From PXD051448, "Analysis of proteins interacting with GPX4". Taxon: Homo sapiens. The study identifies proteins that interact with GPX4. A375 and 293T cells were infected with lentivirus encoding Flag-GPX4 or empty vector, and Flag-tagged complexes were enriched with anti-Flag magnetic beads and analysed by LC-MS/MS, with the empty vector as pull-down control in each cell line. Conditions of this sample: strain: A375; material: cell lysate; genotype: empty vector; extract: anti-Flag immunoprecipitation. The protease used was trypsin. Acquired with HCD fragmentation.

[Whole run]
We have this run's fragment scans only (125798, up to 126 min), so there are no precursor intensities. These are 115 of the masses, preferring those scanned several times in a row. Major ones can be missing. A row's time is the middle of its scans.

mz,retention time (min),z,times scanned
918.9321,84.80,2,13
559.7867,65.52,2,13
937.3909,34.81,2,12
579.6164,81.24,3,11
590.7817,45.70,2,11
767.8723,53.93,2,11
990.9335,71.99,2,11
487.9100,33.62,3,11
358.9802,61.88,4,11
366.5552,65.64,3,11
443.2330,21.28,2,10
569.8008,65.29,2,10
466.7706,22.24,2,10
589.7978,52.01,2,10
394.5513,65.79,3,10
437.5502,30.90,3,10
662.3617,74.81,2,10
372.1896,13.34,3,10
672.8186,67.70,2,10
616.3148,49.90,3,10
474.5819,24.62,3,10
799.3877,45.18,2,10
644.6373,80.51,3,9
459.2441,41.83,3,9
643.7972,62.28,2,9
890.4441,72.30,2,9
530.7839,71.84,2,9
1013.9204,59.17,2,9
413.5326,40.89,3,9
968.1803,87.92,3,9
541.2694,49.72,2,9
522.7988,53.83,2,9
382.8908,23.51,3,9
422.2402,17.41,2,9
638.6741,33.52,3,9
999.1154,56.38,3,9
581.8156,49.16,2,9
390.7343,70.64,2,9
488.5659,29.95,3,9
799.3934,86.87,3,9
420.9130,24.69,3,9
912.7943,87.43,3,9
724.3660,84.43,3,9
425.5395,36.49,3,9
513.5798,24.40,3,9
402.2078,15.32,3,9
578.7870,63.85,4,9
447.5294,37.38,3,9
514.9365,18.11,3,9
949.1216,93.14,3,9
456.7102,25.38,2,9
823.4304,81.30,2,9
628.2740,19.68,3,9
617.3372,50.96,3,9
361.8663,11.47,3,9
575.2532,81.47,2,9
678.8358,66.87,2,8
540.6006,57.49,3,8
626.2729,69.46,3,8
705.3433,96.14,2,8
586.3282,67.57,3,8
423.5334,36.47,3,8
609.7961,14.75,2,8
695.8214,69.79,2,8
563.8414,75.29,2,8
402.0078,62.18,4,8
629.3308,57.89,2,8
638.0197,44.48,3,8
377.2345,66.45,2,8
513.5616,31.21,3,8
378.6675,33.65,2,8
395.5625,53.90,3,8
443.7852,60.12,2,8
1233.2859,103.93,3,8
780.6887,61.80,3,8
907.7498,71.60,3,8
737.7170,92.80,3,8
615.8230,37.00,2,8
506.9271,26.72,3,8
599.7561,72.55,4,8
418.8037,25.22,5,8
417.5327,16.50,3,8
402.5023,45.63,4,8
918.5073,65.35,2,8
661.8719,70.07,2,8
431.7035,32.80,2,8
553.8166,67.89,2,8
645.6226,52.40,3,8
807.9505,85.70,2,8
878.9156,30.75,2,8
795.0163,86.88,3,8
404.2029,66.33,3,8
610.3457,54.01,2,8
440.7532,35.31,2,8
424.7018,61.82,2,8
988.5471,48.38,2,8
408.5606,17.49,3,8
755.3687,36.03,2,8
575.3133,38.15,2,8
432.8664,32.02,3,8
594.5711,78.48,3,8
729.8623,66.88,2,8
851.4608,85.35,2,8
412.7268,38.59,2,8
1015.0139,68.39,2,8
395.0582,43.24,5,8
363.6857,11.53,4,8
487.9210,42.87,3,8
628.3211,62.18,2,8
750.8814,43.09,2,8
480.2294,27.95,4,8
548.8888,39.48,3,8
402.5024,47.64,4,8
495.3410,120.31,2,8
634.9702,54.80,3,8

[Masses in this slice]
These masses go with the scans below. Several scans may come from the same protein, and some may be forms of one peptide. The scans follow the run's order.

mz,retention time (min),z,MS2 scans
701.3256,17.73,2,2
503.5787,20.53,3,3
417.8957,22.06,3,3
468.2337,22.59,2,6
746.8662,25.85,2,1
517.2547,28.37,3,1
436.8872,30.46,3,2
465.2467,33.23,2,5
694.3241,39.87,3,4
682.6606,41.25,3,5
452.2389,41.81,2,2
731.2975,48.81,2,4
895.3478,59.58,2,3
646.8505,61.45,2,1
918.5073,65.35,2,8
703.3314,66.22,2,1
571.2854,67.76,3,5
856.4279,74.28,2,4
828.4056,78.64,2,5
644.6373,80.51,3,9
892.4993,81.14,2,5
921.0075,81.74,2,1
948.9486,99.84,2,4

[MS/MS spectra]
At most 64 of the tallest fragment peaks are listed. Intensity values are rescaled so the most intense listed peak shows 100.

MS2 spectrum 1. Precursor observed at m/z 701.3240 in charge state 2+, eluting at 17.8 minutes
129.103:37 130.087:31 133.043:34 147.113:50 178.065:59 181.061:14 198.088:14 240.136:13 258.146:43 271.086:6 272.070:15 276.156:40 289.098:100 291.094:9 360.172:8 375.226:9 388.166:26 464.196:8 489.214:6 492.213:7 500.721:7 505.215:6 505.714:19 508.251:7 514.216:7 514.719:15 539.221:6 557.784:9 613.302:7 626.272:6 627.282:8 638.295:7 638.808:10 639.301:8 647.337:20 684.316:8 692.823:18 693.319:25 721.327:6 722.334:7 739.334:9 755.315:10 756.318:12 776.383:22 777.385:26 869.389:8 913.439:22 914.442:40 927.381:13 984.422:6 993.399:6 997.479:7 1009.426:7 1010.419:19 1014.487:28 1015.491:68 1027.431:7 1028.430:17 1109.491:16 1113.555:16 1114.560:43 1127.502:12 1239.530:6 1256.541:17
Fragment assignments:
y1-18	129.103
y1-17	130.087
a1	133.043
y1	147.113
y2-18	258.146
b2-18	271.086
b2-17	272.070
y2	276.156
b2	289.098
a3	360.172
y3	375.226
b3	388.166
b4	489.214
b9-18(2+)	505.215
b9(2+)	514.216
b5	626.272
y6	647.337
b6	755.315
y7	776.383
y8	913.439
b9-18	1009.426
y9	1014.487
b9	1027.431
y10	1113.555
Putative peptide: C(cam)QVTHEGNTVEK
How sure: very high, 99%
Competing matches: none in contention

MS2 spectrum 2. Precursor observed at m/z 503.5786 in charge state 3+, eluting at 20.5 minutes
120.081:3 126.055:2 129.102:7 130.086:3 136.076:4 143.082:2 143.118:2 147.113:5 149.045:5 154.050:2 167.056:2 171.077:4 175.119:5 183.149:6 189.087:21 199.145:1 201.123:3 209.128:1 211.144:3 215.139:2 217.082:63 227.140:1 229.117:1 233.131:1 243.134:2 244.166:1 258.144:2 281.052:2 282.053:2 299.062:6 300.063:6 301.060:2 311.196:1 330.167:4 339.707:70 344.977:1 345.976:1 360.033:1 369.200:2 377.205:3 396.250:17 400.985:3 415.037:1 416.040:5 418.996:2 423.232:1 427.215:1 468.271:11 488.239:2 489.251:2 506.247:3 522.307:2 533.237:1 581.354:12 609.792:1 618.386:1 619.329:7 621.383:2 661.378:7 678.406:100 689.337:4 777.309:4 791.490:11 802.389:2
Fragment assignments:
y1-18	129.102
y1-17	130.086
y1	147.113
y2-18	258.144
y3	377.205
y4-18	488.239
y4	506.247
b5	533.237
y5	619.329
b7	777.309
Putative peptide: M(ox)KGEAEDILETEK
How sure: high, 90%
Competing matches: none in contention
Source protein: Plasminogen receptor (KT) (PLGRKT, Q9HBL7)

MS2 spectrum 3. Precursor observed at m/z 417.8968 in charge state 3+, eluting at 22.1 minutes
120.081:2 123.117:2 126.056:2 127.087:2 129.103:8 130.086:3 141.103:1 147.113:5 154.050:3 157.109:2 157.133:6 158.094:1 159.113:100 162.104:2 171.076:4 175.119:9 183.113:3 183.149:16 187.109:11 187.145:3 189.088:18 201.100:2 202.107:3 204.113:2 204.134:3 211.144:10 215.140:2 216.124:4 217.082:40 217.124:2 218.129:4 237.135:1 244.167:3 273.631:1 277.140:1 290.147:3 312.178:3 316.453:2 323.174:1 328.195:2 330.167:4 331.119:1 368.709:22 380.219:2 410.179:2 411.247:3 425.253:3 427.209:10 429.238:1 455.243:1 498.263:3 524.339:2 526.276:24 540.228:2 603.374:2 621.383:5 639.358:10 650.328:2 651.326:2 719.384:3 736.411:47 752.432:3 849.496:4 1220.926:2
Fragment assignments:
a2	159.113
int LP-28	183.149
b2	187.109
int SE-28	189.088
int LP	211.144
int SE	217.082
int VH	237.135
y2	290.147
int SEL	330.167
y6(2+)	368.709
y3-17	410.179
y7(2+)	425.253
y3	427.209
int VSEL	429.238
b5-18	498.263
y4	526.276
int PIVHR	603.374
y5	639.358
y6-17	719.384
y6	736.411
y7	849.496
Putative peptide: SVSELPIVHRD
How sure: very high, 99%
Competing matches: none in contention

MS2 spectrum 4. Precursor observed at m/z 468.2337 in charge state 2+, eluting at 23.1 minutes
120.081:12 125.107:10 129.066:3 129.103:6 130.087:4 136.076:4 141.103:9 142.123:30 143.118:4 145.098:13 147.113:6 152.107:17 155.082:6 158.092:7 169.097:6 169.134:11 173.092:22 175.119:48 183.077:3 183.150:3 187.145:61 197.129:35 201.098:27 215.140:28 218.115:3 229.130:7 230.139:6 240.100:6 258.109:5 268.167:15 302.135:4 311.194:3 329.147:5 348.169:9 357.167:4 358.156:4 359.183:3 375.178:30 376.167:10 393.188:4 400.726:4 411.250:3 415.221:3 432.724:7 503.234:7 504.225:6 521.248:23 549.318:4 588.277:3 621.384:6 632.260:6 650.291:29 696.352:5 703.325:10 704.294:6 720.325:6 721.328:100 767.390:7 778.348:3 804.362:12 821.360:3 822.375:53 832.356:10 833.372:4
Fragment assignments:
int TA-28	145.098
int TA-18	155.082
y1-17	158.092
int TA	173.092
y1	175.119
a2	187.145
b2-18	197.129
b2	215.140
int EQ-18	240.100
int EQ	258.109
b3-18	268.167
int TAE	302.135
int AEQ	329.147
y2-18	375.178
y2	393.188
b4	415.221
y3-18	503.234
y3-17	504.225
y3	521.248
y4	650.291
y5-18	703.325
y5	721.328
y6-18	804.362
y6	822.375
Putative peptide: LTAEQW(diox)R
How sure: high, 90%
Competing matches: none in contention

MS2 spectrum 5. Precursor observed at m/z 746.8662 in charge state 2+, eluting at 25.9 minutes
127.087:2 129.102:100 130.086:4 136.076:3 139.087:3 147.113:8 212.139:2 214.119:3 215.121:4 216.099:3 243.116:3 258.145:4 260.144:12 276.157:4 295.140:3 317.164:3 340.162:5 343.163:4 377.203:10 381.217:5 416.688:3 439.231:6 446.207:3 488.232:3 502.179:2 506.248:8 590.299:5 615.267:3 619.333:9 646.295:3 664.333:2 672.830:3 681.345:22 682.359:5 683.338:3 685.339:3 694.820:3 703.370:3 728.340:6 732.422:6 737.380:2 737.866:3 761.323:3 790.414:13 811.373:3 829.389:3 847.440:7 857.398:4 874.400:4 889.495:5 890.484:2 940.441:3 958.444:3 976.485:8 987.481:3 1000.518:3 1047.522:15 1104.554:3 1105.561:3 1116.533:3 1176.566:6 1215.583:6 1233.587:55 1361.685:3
Compared with scan 2, this peptide measures about 16.00 Da lighter. Shared peaks include that scan's y1, y3, y4 and y5. Moved by the same mass: that scan's b7 to 761.323.
Fragment assignments:
y1-18	129.102
y1-17	130.086
y1	147.113
b2-17	243.116
y2-18	258.145
b2	260.144
y2	276.157
b3	317.164
y3	377.203
b4	446.207
y4-18	488.232
y4	506.248
y5	619.333
b6	646.295
y12-17(2+)	672.830
y12(2+)	681.345
y6	732.422
parent-18(2+)	737.866
b7	761.323
y7	847.440
b8	874.400
y8	976.485
b9	987.481
y9	1047.522
b10	1116.533
y10	1176.566
y11-18	1215.583
y11	1233.587
y12	1361.685
Putative peptide: MKGEAEDILETEK
How sure: very high, 99%
Competing matches: none in contention
Source protein: Plasminogen receptor (KT) (PLGRKT, Q9HBL7)

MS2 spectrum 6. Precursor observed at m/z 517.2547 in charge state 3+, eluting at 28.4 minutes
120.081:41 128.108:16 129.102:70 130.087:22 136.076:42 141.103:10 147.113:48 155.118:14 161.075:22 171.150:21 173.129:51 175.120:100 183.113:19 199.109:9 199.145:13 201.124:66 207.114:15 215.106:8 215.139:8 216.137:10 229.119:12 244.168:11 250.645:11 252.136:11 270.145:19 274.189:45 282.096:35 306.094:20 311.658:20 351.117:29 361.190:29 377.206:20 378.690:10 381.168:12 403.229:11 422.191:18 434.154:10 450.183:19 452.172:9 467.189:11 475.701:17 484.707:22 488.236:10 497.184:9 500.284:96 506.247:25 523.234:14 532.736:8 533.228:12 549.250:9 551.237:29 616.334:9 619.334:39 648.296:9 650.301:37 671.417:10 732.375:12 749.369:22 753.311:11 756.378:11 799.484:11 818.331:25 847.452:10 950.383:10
Fragment assignments:
y1-18	129.102
y1-17	130.087
y1	147.113
a1	161.075
y3	377.206
y4-18	488.236
y4	506.247
y5	619.334
b7	818.331
y7	847.452
Putative peptide: (cam)-MKGEAEDILETEK
How sure: low, 40%
Competing matches: MK(cam)GEAEDILETEK - very low, 10%; MKGEAE(cam)DILETEK - very low, 10%; MKGE(cam)AEDILETEK - very low, 5%
Localization is not certain.
Source protein: Plasminogen receptor (KT) (PLGRKT, Q9HBL7), if the peptide is right

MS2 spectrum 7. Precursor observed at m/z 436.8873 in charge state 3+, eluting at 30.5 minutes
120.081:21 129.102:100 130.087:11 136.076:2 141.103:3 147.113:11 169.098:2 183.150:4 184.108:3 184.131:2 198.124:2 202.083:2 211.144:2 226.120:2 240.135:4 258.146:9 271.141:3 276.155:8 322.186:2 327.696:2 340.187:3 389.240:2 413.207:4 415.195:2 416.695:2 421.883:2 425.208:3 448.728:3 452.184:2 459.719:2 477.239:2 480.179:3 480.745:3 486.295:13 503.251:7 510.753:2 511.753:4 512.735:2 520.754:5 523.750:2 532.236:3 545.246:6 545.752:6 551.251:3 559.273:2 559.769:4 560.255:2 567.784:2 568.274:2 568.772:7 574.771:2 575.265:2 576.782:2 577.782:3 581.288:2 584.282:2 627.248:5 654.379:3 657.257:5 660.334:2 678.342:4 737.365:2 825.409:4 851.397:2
Fragment assignments:
y1-18	129.102
y1-17	130.087
immonium Y	136.076
y1	147.113
y2-18	258.146
y2	276.155
y3	389.240
y4	486.295
Putative peptide: KC(cam)GQYWPLEK
How sure: very high, 99%
Competing matches: none in contention
Source protein: Tyrosine-protein phosphatase non-receptor type 9 (PTPN9, P43378)

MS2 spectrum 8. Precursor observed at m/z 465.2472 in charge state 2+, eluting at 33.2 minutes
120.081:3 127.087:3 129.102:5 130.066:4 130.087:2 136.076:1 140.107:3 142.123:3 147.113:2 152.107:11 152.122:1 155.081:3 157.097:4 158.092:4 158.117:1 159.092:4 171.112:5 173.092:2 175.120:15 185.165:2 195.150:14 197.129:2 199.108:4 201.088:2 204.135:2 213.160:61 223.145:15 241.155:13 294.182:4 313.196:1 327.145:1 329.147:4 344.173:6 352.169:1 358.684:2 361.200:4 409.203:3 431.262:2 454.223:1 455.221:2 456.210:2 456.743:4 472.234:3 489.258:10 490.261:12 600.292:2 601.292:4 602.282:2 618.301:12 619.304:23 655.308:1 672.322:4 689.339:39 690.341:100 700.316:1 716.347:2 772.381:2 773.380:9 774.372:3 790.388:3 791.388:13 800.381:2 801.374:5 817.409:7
Fragment assignments:
b1	140.107
int TA-18	155.081
y1-17	158.092
immonium W	159.092
int TA	173.092
y1	175.120
int AE	201.088
a2	213.160
b2-18	223.145
b2	241.155
b3-18	294.182
int AEQ	329.147
y2-17	344.173
y2	361.200
y3-17	472.234
y3	489.258
y4-18	600.292
y4	618.301
y5	689.339
y6-18	772.381
y6	790.388
Putative peptide: (+26)-LTAEQWR
How sure: high, 85%
Competing matches: none in contention

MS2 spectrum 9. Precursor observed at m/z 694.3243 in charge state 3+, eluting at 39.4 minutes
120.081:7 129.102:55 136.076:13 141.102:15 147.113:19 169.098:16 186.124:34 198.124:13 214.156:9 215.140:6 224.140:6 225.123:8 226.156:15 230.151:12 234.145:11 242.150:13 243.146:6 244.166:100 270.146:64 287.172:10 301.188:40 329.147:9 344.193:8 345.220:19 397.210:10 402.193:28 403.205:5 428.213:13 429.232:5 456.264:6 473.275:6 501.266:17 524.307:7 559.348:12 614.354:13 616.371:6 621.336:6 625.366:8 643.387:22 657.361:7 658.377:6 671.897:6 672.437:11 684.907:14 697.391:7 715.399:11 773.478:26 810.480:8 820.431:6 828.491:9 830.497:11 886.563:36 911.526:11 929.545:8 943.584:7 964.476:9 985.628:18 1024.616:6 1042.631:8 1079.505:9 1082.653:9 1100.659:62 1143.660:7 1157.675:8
Fragment assignments:
immonium F	120.081
y1-18	129.102
immonium Y	136.076
y1	147.113
y2	234.145
b2	243.146
b3	344.193
y3	397.210
b6-18	621.336
y5	657.361
y6	820.431
y8	964.476
y9	1079.505
Putative peptide: KNTPPTM(ox)DTDGSYFLYSK
How sure: high, 90%
Competing matches: none in contention

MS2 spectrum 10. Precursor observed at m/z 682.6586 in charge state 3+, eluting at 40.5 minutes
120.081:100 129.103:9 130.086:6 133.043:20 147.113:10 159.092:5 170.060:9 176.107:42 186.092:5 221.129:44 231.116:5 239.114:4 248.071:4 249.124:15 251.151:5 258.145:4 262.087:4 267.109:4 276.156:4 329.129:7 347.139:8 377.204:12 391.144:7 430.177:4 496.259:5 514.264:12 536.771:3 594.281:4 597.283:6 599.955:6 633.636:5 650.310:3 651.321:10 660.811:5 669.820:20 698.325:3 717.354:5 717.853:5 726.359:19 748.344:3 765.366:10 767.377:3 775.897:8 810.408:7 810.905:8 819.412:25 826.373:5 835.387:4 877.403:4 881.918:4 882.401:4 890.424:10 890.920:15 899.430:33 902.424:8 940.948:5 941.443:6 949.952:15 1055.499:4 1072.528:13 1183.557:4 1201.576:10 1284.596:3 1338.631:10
Fragment assignments:
immonium F	120.081
y1-18	129.103
y1-17	130.086
immonium C(cam)	133.043
y1	147.113
a2	221.129
b2-18	231.116
int HT	239.114
int C(cam)S	248.071
b2	249.124
int LH	251.151
y2-18	258.145
int TC(cam)	262.087
int HE	267.109
y2	276.156
int C(cam)SV-18	329.129
int C(cam)SV	347.139
y3	377.204
b3-18	391.144
y4	514.264
y9(2+)	536.771
y15(3+)	599.955
y16(3+)	633.636
y5	651.321
y11-18(2+)	660.811
y11(2+)	669.820
b12(2+)	698.325
y12-18(2+)	717.354
y12-17(2+)	717.853
y12(2+)	726.359
y6-17	748.344
y6	765.366
y13-17(2+)	767.377
y13(2+)	775.897
y14-18(2+)	810.408
y14-17(2+)	810.905
y14(2+)	819.412
b14(2+)	835.387
b15-17(2+)	877.403
y15-18(2+)	890.424
y15-17(2+)	890.920
y15(2+)	899.430
y7	902.424
y16-18(2+)	940.948
y16-18(2+) M+1	941.443
y16(2+)	949.952
y9-17	1055.499
y9	1072.528
y10-18	1183.557
y10	1201.576
y11	1338.631
Putative peptide: FTC(cam)SVLHEGLHNHHTEK
How sure: very high, 99%
Competing matches: none in contention

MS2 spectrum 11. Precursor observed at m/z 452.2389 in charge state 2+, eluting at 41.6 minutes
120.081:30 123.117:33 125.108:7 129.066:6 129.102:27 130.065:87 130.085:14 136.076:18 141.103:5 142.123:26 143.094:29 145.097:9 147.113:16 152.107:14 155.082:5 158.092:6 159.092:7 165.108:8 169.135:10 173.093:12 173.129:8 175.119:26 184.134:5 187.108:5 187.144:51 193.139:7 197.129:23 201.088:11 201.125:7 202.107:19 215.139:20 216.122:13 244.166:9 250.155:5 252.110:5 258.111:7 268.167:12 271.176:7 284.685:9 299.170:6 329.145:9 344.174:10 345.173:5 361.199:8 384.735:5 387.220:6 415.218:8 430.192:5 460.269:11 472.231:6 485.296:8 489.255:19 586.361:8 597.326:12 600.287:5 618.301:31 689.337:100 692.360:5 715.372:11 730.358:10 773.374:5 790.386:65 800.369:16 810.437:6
Against scan 8, this peptide measures about 26.02 Da lighter. Recurring here: that scan's y1, y2, y3, y4, y5 and y6. Moved by the same mass: that scan's b2 to 215.139.
Fragment assignments:
int TA-28	145.097
int TA-18	155.082
y1-17	158.092
immonium W	159.092
int TA	173.093
y1	175.119
a2	187.144
b2-18	197.129
int AE	201.088
b2	215.139
int EQ	258.111
b3-18	268.167
int AEQ	329.145
y2-17	344.174
y5(2+)	345.173
y2	361.199
b4	415.218
int TAEQ	430.192
y3-17	472.231
y3	489.255
y4-18	600.287
y4	618.301
y5	689.337
y6	790.386
Putative peptide: LTAEQWR
How sure: very high, 99%
Competing matches: none in contention

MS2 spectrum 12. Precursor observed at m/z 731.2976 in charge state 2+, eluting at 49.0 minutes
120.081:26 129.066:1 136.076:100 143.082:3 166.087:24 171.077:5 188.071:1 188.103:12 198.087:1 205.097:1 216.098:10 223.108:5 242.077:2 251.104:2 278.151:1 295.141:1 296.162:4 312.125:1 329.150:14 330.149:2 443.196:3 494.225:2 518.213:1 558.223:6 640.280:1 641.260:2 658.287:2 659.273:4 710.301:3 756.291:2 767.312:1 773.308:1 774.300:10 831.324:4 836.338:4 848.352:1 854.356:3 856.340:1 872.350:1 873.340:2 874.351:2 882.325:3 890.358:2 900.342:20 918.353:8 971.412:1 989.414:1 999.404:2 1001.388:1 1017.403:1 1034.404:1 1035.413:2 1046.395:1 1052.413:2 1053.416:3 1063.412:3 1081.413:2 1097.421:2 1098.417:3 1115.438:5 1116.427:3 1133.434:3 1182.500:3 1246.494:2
Fragment assignments:
immonium F	120.081
immonium Y	136.076
y1	166.087
a2	188.103
b2-18	198.087
b2	216.098
int SY-28	223.108
int SY	251.104
int TPP-18	278.151
b3-18	295.141
int TPP	296.162
y2	329.150
int PPTM(ox)	443.196
b5-17	494.225
int PPTM(ox)D	558.223
b6-18	640.280
b6-17	641.260
b6	658.287
int PPTM(ox)DT	659.273
b7-17	756.291
b7	773.308
b8-18	856.340
b8	874.351
b11-18	1115.438
b11-17	1116.427
b11	1133.434
y11-64	1182.500
y11	1246.494
Putative peptide: NTPPTM(ox)DTDGSYF
How sure: very high, 98%
Competing matches: none in contention

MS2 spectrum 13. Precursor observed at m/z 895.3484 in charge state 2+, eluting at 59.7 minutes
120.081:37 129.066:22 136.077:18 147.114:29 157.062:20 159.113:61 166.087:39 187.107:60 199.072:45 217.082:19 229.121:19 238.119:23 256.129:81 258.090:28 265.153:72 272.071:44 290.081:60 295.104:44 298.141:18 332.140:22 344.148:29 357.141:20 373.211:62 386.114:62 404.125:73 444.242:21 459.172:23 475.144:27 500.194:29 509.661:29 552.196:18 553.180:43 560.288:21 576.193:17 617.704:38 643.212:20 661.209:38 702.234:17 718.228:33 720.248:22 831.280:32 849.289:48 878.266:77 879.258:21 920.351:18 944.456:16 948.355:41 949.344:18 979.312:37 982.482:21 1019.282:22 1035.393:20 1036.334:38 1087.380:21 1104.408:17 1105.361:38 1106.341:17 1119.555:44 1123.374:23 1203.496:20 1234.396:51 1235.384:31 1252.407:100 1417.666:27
Fragment assignments:
immonium F	120.081
int VS-28	159.113
y1	166.087
int VS	187.107
int SE-18	199.072
int SE	217.082
int EV	229.121
int PC(cam)	258.090
y2	265.153
b2-18	272.071
b2	290.081
int VSSV	373.211
b3-18	386.114
b3	404.125
int PC(cam)GC(cam)	475.144
int PC(cam)GC(cam)T	576.193
b5	661.209
b6	718.228
b7	878.266
b8	979.312
b9	1036.334
b10-18	1105.361
b10-17	1106.341
b10	1123.374
b11-18	1234.396
b11-17	1235.384
b11	1252.407
Putative peptide: EC(cam)NPC(cam)GC(cam)TGSEVSSVF
How sure: very high, 99%
Competing matches: none in contention

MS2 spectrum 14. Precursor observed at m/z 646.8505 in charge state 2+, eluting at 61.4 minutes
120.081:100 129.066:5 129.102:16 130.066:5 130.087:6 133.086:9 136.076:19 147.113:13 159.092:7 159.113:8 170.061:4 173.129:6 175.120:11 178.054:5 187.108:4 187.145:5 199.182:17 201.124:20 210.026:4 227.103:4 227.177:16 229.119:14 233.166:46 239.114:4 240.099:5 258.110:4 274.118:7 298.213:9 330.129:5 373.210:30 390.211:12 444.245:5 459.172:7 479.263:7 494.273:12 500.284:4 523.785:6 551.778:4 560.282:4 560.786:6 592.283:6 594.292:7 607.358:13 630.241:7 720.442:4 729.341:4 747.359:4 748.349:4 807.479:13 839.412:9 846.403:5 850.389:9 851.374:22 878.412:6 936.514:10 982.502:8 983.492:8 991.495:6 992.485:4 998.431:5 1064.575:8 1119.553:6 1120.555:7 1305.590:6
Fragment assignments:
immonium F	120.081
y1	175.120
a2	201.124
b2	229.119
y4	494.273
y9-18(2+)	523.785
y5	607.358
y6	720.442
y7	807.479
y8	936.514
y9	1064.575
Putative peptide: VEQESLLTAFR
How sure: very high, 99%
Competing matches: none in contention
Source protein: Ataxin-10 (ATXN10, Q9UBB4)

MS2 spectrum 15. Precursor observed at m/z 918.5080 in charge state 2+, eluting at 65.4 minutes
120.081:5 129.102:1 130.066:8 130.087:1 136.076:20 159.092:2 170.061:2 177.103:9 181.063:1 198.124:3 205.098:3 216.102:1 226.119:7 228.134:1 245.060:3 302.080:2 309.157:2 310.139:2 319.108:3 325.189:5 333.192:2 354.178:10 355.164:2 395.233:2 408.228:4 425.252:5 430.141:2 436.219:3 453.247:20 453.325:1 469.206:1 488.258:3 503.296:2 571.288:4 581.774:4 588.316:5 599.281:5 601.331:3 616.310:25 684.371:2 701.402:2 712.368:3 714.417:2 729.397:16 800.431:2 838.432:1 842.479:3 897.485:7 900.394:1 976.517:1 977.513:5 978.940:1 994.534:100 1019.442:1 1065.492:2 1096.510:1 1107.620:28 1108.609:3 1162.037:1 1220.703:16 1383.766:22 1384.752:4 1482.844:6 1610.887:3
Fragment assignments:
immonium Y	136.076
a2	198.124
b2	226.119
int QV	228.134
int PQV	325.189
b3	354.178
a4	425.252
b4-17	436.219
b4	453.247
y4	503.296
a5	588.316
b5-17	599.281
b5	616.310
a6	701.402
b6-17	712.368
int PQVYIL	714.417
b6	729.397
y7	800.431
b7	842.479
y8	897.485
y9-18	976.517
y9-17	977.513
y9	994.534
y10	1107.620
y11	1220.703
y12	1383.766
y13	1482.844
y14	1610.887
Putative peptide: (cam)-APQVYILPPPAEQLSR
How sure: moderate, 65%
Competing matches: none in contention

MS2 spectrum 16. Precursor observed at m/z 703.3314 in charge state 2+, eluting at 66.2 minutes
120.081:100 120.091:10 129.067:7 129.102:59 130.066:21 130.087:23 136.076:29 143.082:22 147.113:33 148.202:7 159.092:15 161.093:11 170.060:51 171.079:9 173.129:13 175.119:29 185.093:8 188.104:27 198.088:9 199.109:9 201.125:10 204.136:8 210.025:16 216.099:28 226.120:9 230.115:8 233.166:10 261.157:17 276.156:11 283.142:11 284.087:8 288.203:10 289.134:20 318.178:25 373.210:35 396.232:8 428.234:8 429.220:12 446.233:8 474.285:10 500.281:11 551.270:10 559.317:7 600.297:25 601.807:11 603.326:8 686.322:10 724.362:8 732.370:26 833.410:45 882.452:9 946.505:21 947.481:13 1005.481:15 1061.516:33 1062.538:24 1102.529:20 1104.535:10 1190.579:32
Fragment assignments:
immonium W	159.092
y1	175.119
a2	188.104
b2-18	198.088
b2	216.099
y2	288.203
y3	474.285
y4	603.326
y5	732.370
y6	833.410
y7	946.505
y8	1061.516
y9	1190.579
Putative peptide: NTEDLTEEWLR
How sure: high, 90%
Competing matches: none in contention
Source protein: Glia maturation factor beta (GMFB, P60983)

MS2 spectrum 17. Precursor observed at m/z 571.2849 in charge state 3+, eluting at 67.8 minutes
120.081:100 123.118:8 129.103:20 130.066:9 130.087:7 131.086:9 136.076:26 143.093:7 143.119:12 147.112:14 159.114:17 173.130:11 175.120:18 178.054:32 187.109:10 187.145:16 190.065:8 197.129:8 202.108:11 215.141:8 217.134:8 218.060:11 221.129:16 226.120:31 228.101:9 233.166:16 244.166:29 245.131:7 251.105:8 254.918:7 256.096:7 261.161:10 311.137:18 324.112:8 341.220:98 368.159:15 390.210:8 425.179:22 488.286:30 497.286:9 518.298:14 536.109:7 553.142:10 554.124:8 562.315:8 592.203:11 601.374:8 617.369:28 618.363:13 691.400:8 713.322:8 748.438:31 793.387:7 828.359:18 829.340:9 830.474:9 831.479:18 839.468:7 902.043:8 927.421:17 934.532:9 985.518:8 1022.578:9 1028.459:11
Fragment assignments:
immonium F	120.081
y1-18	129.103
y1-17	130.087
y1	147.112
a2	190.065
b2	218.060
y2	244.166
y3	341.220
y4	488.286
b6	592.203
y5	601.374
y6	748.438
y7-17	830.474
y8	934.532
Putative peptide: GC(cam)TGSEVSSVFIFPPK
How sure: very high, 99%
Competing matches: none in contention

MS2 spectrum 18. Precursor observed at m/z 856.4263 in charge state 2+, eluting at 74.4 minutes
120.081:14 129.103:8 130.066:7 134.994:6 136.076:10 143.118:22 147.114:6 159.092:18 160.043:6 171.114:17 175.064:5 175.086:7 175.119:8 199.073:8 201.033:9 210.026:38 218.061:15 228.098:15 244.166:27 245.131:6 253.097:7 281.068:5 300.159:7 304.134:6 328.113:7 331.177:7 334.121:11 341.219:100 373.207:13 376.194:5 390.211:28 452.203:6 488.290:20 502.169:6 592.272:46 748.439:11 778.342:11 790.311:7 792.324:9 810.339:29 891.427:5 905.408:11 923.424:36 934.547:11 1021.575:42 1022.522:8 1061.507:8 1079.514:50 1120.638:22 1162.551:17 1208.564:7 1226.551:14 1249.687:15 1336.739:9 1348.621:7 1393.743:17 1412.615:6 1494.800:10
The same neutral mass as scan 17, in a different charge state, but 7 min later. The peaks in common include scan 17's b2, y1, y2, y3, y4, y6 and y8.
Fragment assignments:
immonium F	120.081
y1-18	129.103
y1	147.114
b2	218.061
y2	244.166
y3	341.219
y4	488.290
y6	748.439
y8	934.547
y9	1021.575
y10	1120.638
y11	1249.687
y12	1336.739
y13	1393.743
y14	1494.800
Putative peptide: GC(cam)TGSEVSSVFIFPPK
How sure: very high, 99%
Competing matches: none in contention

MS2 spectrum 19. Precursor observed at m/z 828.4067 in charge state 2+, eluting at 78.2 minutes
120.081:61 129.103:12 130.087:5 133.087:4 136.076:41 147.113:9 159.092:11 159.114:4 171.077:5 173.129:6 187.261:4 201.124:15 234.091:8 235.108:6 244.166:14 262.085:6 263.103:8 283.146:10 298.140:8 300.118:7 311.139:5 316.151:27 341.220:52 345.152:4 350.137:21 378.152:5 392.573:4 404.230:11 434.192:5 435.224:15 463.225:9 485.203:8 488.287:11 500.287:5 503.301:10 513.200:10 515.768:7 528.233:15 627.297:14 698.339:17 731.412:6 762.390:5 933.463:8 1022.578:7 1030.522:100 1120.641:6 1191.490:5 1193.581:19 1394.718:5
Fragment assignments:
immonium F	120.081
y1-18	129.103
y1-17	130.087
immonium Y	136.076
y1	147.113
immonium W	159.092
a2	173.129
b2	201.124
int DF-28	235.108
int DF	263.103
int FY-28	283.146
b3-18	298.140
int PSD	300.118
int FY	311.139
b3	316.151
int SDF	350.137
y3	404.230
a4	435.224
b4	463.225
y4	503.301
int SDFY	513.200
y9(2+)	515.768
int PSDVE	528.233
int PSDVEV	627.297
y6	731.412
y8	933.463
y9	1030.522
y10	1193.581
Putative peptide: ISDFYPSDVEVAWK
How sure: very high, 99%
Competing matches: none in contention

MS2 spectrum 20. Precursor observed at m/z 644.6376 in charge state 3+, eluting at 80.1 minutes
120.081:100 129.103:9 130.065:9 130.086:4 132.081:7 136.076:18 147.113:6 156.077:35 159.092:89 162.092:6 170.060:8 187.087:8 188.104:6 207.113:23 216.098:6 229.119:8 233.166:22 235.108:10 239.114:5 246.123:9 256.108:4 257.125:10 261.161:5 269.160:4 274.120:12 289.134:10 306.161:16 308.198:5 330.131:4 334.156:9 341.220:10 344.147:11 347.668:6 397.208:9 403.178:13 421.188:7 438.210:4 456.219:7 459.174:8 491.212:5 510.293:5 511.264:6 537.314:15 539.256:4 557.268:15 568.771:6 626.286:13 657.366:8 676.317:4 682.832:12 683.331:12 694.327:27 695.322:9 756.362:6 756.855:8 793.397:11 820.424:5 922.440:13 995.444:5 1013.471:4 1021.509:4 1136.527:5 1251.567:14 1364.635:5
Fragment assignments:
immonium F	120.081
y1	156.077
immonium W	159.092
a2	207.113
int ID	229.119
int FI-28	233.166
b2	235.108
y2-18	239.114
int SW-28	246.123
int SW-18	256.108
y2	257.125
int FI	261.161
int SW	274.120
int WF-28	306.161
int DDV	330.131
int WF	334.156
int IDD	344.147
y6(2+)	347.668
b3-18	403.178
b3	421.188
y4-18	438.210
y4	456.219
int DDVE	459.174
int FIDD	491.212
y5-18	539.256
y5	557.268
y10(2+)	568.771
y11(2+)	626.286
y6-18	676.317
y12(2+)	682.832
y12(2+) M+1	683.331
y6	694.327
y13(2+)	756.362
y7	793.397
y8	922.440
y9	1021.509
y10	1136.527
y11	1251.567
y12	1364.635
Putative peptide: FSWFIDDVEVHTAQTH
How sure: very high, 99%
Competing matches: none in contention

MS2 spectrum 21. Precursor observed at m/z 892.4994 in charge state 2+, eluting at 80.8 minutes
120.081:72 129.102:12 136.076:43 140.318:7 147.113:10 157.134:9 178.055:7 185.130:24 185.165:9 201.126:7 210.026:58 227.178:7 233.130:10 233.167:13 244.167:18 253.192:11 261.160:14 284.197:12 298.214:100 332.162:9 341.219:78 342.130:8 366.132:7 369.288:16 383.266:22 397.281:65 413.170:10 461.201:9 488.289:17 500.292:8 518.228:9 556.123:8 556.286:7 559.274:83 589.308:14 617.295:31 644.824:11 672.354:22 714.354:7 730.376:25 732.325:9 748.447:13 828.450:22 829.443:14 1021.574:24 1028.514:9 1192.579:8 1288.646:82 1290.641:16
Fragment assignments:
y1-18	129.102
immonium Y	136.076
y1	147.113
a2	157.134
b2	185.130
y2-17	201.126
int LI	227.178
b3	298.214
int PYA	332.162
int PDE	342.130
a4	369.288
b4	397.281
int PDEA	413.170
int PYAEG	518.228
y5	559.274
int PYAEGV	617.295
y12(2+)	644.824
y6	672.354
y8	828.450
y12	1288.646
Putative peptide: ALIVVPYAEGVIPDEAK
How sure: very high, 99%
Competing matches: none in contention
Source protein: Serine/arginine-rich splicing factor 11 (SRSF11, Q05519)

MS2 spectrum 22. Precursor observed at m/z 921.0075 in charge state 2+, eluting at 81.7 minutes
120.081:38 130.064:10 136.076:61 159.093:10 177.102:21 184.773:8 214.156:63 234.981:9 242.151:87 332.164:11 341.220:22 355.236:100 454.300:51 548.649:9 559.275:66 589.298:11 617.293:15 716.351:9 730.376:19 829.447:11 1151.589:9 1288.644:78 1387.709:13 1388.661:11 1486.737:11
Fragment assignments:
immonium Y	136.076
a2	214.156
b2	242.151
int PYA	332.164
b3	355.236
b4	454.300
y5	559.275
int PYAEGV	617.293
y12	1288.644
y13	1387.709
Putative peptide: (cam)-ALIVVPYAEGVIPDEAK
How sure: very low, 35%
Competing matches: none in contention
Source protein: Serine/arginine-rich splicing factor 11 (SRSF11, Q05519), if the peptide is right

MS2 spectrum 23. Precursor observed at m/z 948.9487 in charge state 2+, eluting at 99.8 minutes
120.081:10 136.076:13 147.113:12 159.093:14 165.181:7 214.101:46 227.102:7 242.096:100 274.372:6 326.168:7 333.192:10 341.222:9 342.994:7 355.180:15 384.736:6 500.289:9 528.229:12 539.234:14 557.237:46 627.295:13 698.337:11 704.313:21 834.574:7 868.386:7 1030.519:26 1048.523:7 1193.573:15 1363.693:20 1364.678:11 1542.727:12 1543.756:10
Fragment assignments:
immonium F	120.081
y1	147.113
immonium W	159.093
b3	355.180
b5-18	539.234
b5	557.237
b6	704.313
y10	1193.573
y13	1542.727
Putative peptide: PWASDFKDFQESSPQK
How sure: low, 55%
Competing matches: none in contention
Source protein: Microtubule-associated protein 1A (MAP1A, P78559), if the peptide is right

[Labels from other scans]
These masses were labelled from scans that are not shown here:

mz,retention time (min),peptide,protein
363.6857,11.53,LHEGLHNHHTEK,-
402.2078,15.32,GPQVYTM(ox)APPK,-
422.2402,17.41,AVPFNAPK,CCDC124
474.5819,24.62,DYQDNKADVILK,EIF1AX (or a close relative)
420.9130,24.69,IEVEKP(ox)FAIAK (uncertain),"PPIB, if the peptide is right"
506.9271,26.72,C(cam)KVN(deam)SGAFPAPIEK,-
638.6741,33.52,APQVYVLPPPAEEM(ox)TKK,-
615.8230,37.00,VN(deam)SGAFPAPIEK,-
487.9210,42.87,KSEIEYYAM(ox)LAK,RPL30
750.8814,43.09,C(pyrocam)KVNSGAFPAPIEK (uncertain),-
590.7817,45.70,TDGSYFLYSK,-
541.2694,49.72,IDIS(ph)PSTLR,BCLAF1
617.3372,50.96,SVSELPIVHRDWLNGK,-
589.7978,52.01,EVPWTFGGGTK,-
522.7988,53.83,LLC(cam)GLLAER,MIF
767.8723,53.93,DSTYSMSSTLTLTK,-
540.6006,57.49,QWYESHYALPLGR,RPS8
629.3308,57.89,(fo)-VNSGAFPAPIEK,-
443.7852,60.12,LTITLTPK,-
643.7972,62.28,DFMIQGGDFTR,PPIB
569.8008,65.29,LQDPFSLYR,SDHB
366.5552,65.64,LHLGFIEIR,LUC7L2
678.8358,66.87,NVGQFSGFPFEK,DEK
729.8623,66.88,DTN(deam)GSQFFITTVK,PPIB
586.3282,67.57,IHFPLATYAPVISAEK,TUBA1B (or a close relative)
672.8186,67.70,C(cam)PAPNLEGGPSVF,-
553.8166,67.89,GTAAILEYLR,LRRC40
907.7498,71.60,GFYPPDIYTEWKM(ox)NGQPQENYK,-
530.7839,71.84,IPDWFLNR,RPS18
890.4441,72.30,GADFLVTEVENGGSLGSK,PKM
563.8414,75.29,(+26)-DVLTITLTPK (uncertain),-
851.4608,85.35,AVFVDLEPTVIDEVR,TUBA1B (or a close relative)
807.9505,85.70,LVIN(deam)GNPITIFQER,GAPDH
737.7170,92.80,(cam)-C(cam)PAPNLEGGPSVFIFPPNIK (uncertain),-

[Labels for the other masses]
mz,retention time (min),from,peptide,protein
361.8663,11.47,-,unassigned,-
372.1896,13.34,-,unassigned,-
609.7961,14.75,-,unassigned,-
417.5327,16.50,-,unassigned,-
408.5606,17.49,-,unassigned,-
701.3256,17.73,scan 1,C(cam)QVTHEGNTVEK,-
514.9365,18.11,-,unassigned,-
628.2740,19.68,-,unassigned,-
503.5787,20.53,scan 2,M(ox)KGEAEDILETEK,PLGRKT
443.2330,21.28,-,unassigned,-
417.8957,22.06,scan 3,SVSELPIVHRD,-
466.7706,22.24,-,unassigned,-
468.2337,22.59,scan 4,LTAEQW(diox)R,-
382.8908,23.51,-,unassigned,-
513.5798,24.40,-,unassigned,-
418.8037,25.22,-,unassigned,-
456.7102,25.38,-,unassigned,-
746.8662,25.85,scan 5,MKGEAEDILETEK,PLGRKT
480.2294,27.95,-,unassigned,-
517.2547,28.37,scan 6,(cam)-MKGEAEDILETEK (only a guess),"PLGRKT, if the peptide is right"
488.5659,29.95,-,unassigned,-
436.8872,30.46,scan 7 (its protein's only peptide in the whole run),KC(cam)GQYWPLEK,PTPN9 (rests on one peptide)
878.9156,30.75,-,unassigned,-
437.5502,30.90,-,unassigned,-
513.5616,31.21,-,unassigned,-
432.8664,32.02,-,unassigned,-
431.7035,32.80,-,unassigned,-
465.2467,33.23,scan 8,(+26)-LTAEQWR,-
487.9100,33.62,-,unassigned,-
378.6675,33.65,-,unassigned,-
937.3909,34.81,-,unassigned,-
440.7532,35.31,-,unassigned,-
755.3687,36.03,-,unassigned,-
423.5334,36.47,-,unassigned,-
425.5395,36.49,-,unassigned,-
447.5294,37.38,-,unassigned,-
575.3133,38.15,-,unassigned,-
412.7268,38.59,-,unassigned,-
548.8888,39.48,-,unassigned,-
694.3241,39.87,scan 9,KNTPPTM(ox)DTDGSYFLYSK,-
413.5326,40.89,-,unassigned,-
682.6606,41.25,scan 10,FTC(cam)SVLHEGLHNHHTEK,-
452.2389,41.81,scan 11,LTAEQWR,-
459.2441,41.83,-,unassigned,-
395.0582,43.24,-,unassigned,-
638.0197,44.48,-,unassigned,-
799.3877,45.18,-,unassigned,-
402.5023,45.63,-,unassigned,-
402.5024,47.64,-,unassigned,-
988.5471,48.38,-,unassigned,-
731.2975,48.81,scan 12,NTPPTM(ox)DTDGSYF,-
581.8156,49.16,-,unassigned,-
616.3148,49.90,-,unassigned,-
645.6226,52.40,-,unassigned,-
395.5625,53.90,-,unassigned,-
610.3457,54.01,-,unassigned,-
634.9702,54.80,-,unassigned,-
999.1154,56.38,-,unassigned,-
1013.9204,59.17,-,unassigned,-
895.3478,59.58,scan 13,EC(cam)NPC(cam)GC(cam)TGSEVSSVF,-
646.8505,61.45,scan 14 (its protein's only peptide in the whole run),VEQESLLTAFR,ATXN10 (rests on one peptide)
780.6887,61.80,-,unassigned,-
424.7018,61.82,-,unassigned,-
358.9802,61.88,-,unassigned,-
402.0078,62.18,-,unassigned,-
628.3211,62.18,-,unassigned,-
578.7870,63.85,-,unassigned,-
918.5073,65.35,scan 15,(cam)-APQVYILPPPAEQLSR (uncertain),-
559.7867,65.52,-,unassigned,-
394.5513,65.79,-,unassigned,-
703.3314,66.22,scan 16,NTEDLTEEWLR,GMFB
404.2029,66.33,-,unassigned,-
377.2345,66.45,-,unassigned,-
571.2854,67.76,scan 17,GC(cam)TGSEVSSVFIFPPK,-
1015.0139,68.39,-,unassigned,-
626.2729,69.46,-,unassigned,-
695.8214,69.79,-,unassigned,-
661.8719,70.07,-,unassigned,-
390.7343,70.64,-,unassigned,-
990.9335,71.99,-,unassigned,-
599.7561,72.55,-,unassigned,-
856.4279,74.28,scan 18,GC(cam)TGSEVSSVFIFPPK,-
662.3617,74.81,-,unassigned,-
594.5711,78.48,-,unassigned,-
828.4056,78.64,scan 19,ISDFYPSDVEVAWK,-
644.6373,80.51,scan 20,FSWFIDDVEVHTAQTH,-
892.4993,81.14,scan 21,ALIVVPYAEGVIPDEAK,SRSF11
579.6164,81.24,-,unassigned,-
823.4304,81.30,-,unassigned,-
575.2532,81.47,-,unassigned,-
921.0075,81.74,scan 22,(cam)-ALIVVPYAEGVIPDEAK (only a guess),"SRSF11, if the peptide is right"
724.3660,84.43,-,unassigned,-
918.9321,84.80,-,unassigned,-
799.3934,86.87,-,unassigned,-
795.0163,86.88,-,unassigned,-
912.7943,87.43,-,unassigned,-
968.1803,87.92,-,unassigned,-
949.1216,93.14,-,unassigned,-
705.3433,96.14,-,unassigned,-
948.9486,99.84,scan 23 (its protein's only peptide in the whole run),PWASDFKDFQESSPQK (uncertain),"MAP1A, if the peptide is right (rests on one peptide)"
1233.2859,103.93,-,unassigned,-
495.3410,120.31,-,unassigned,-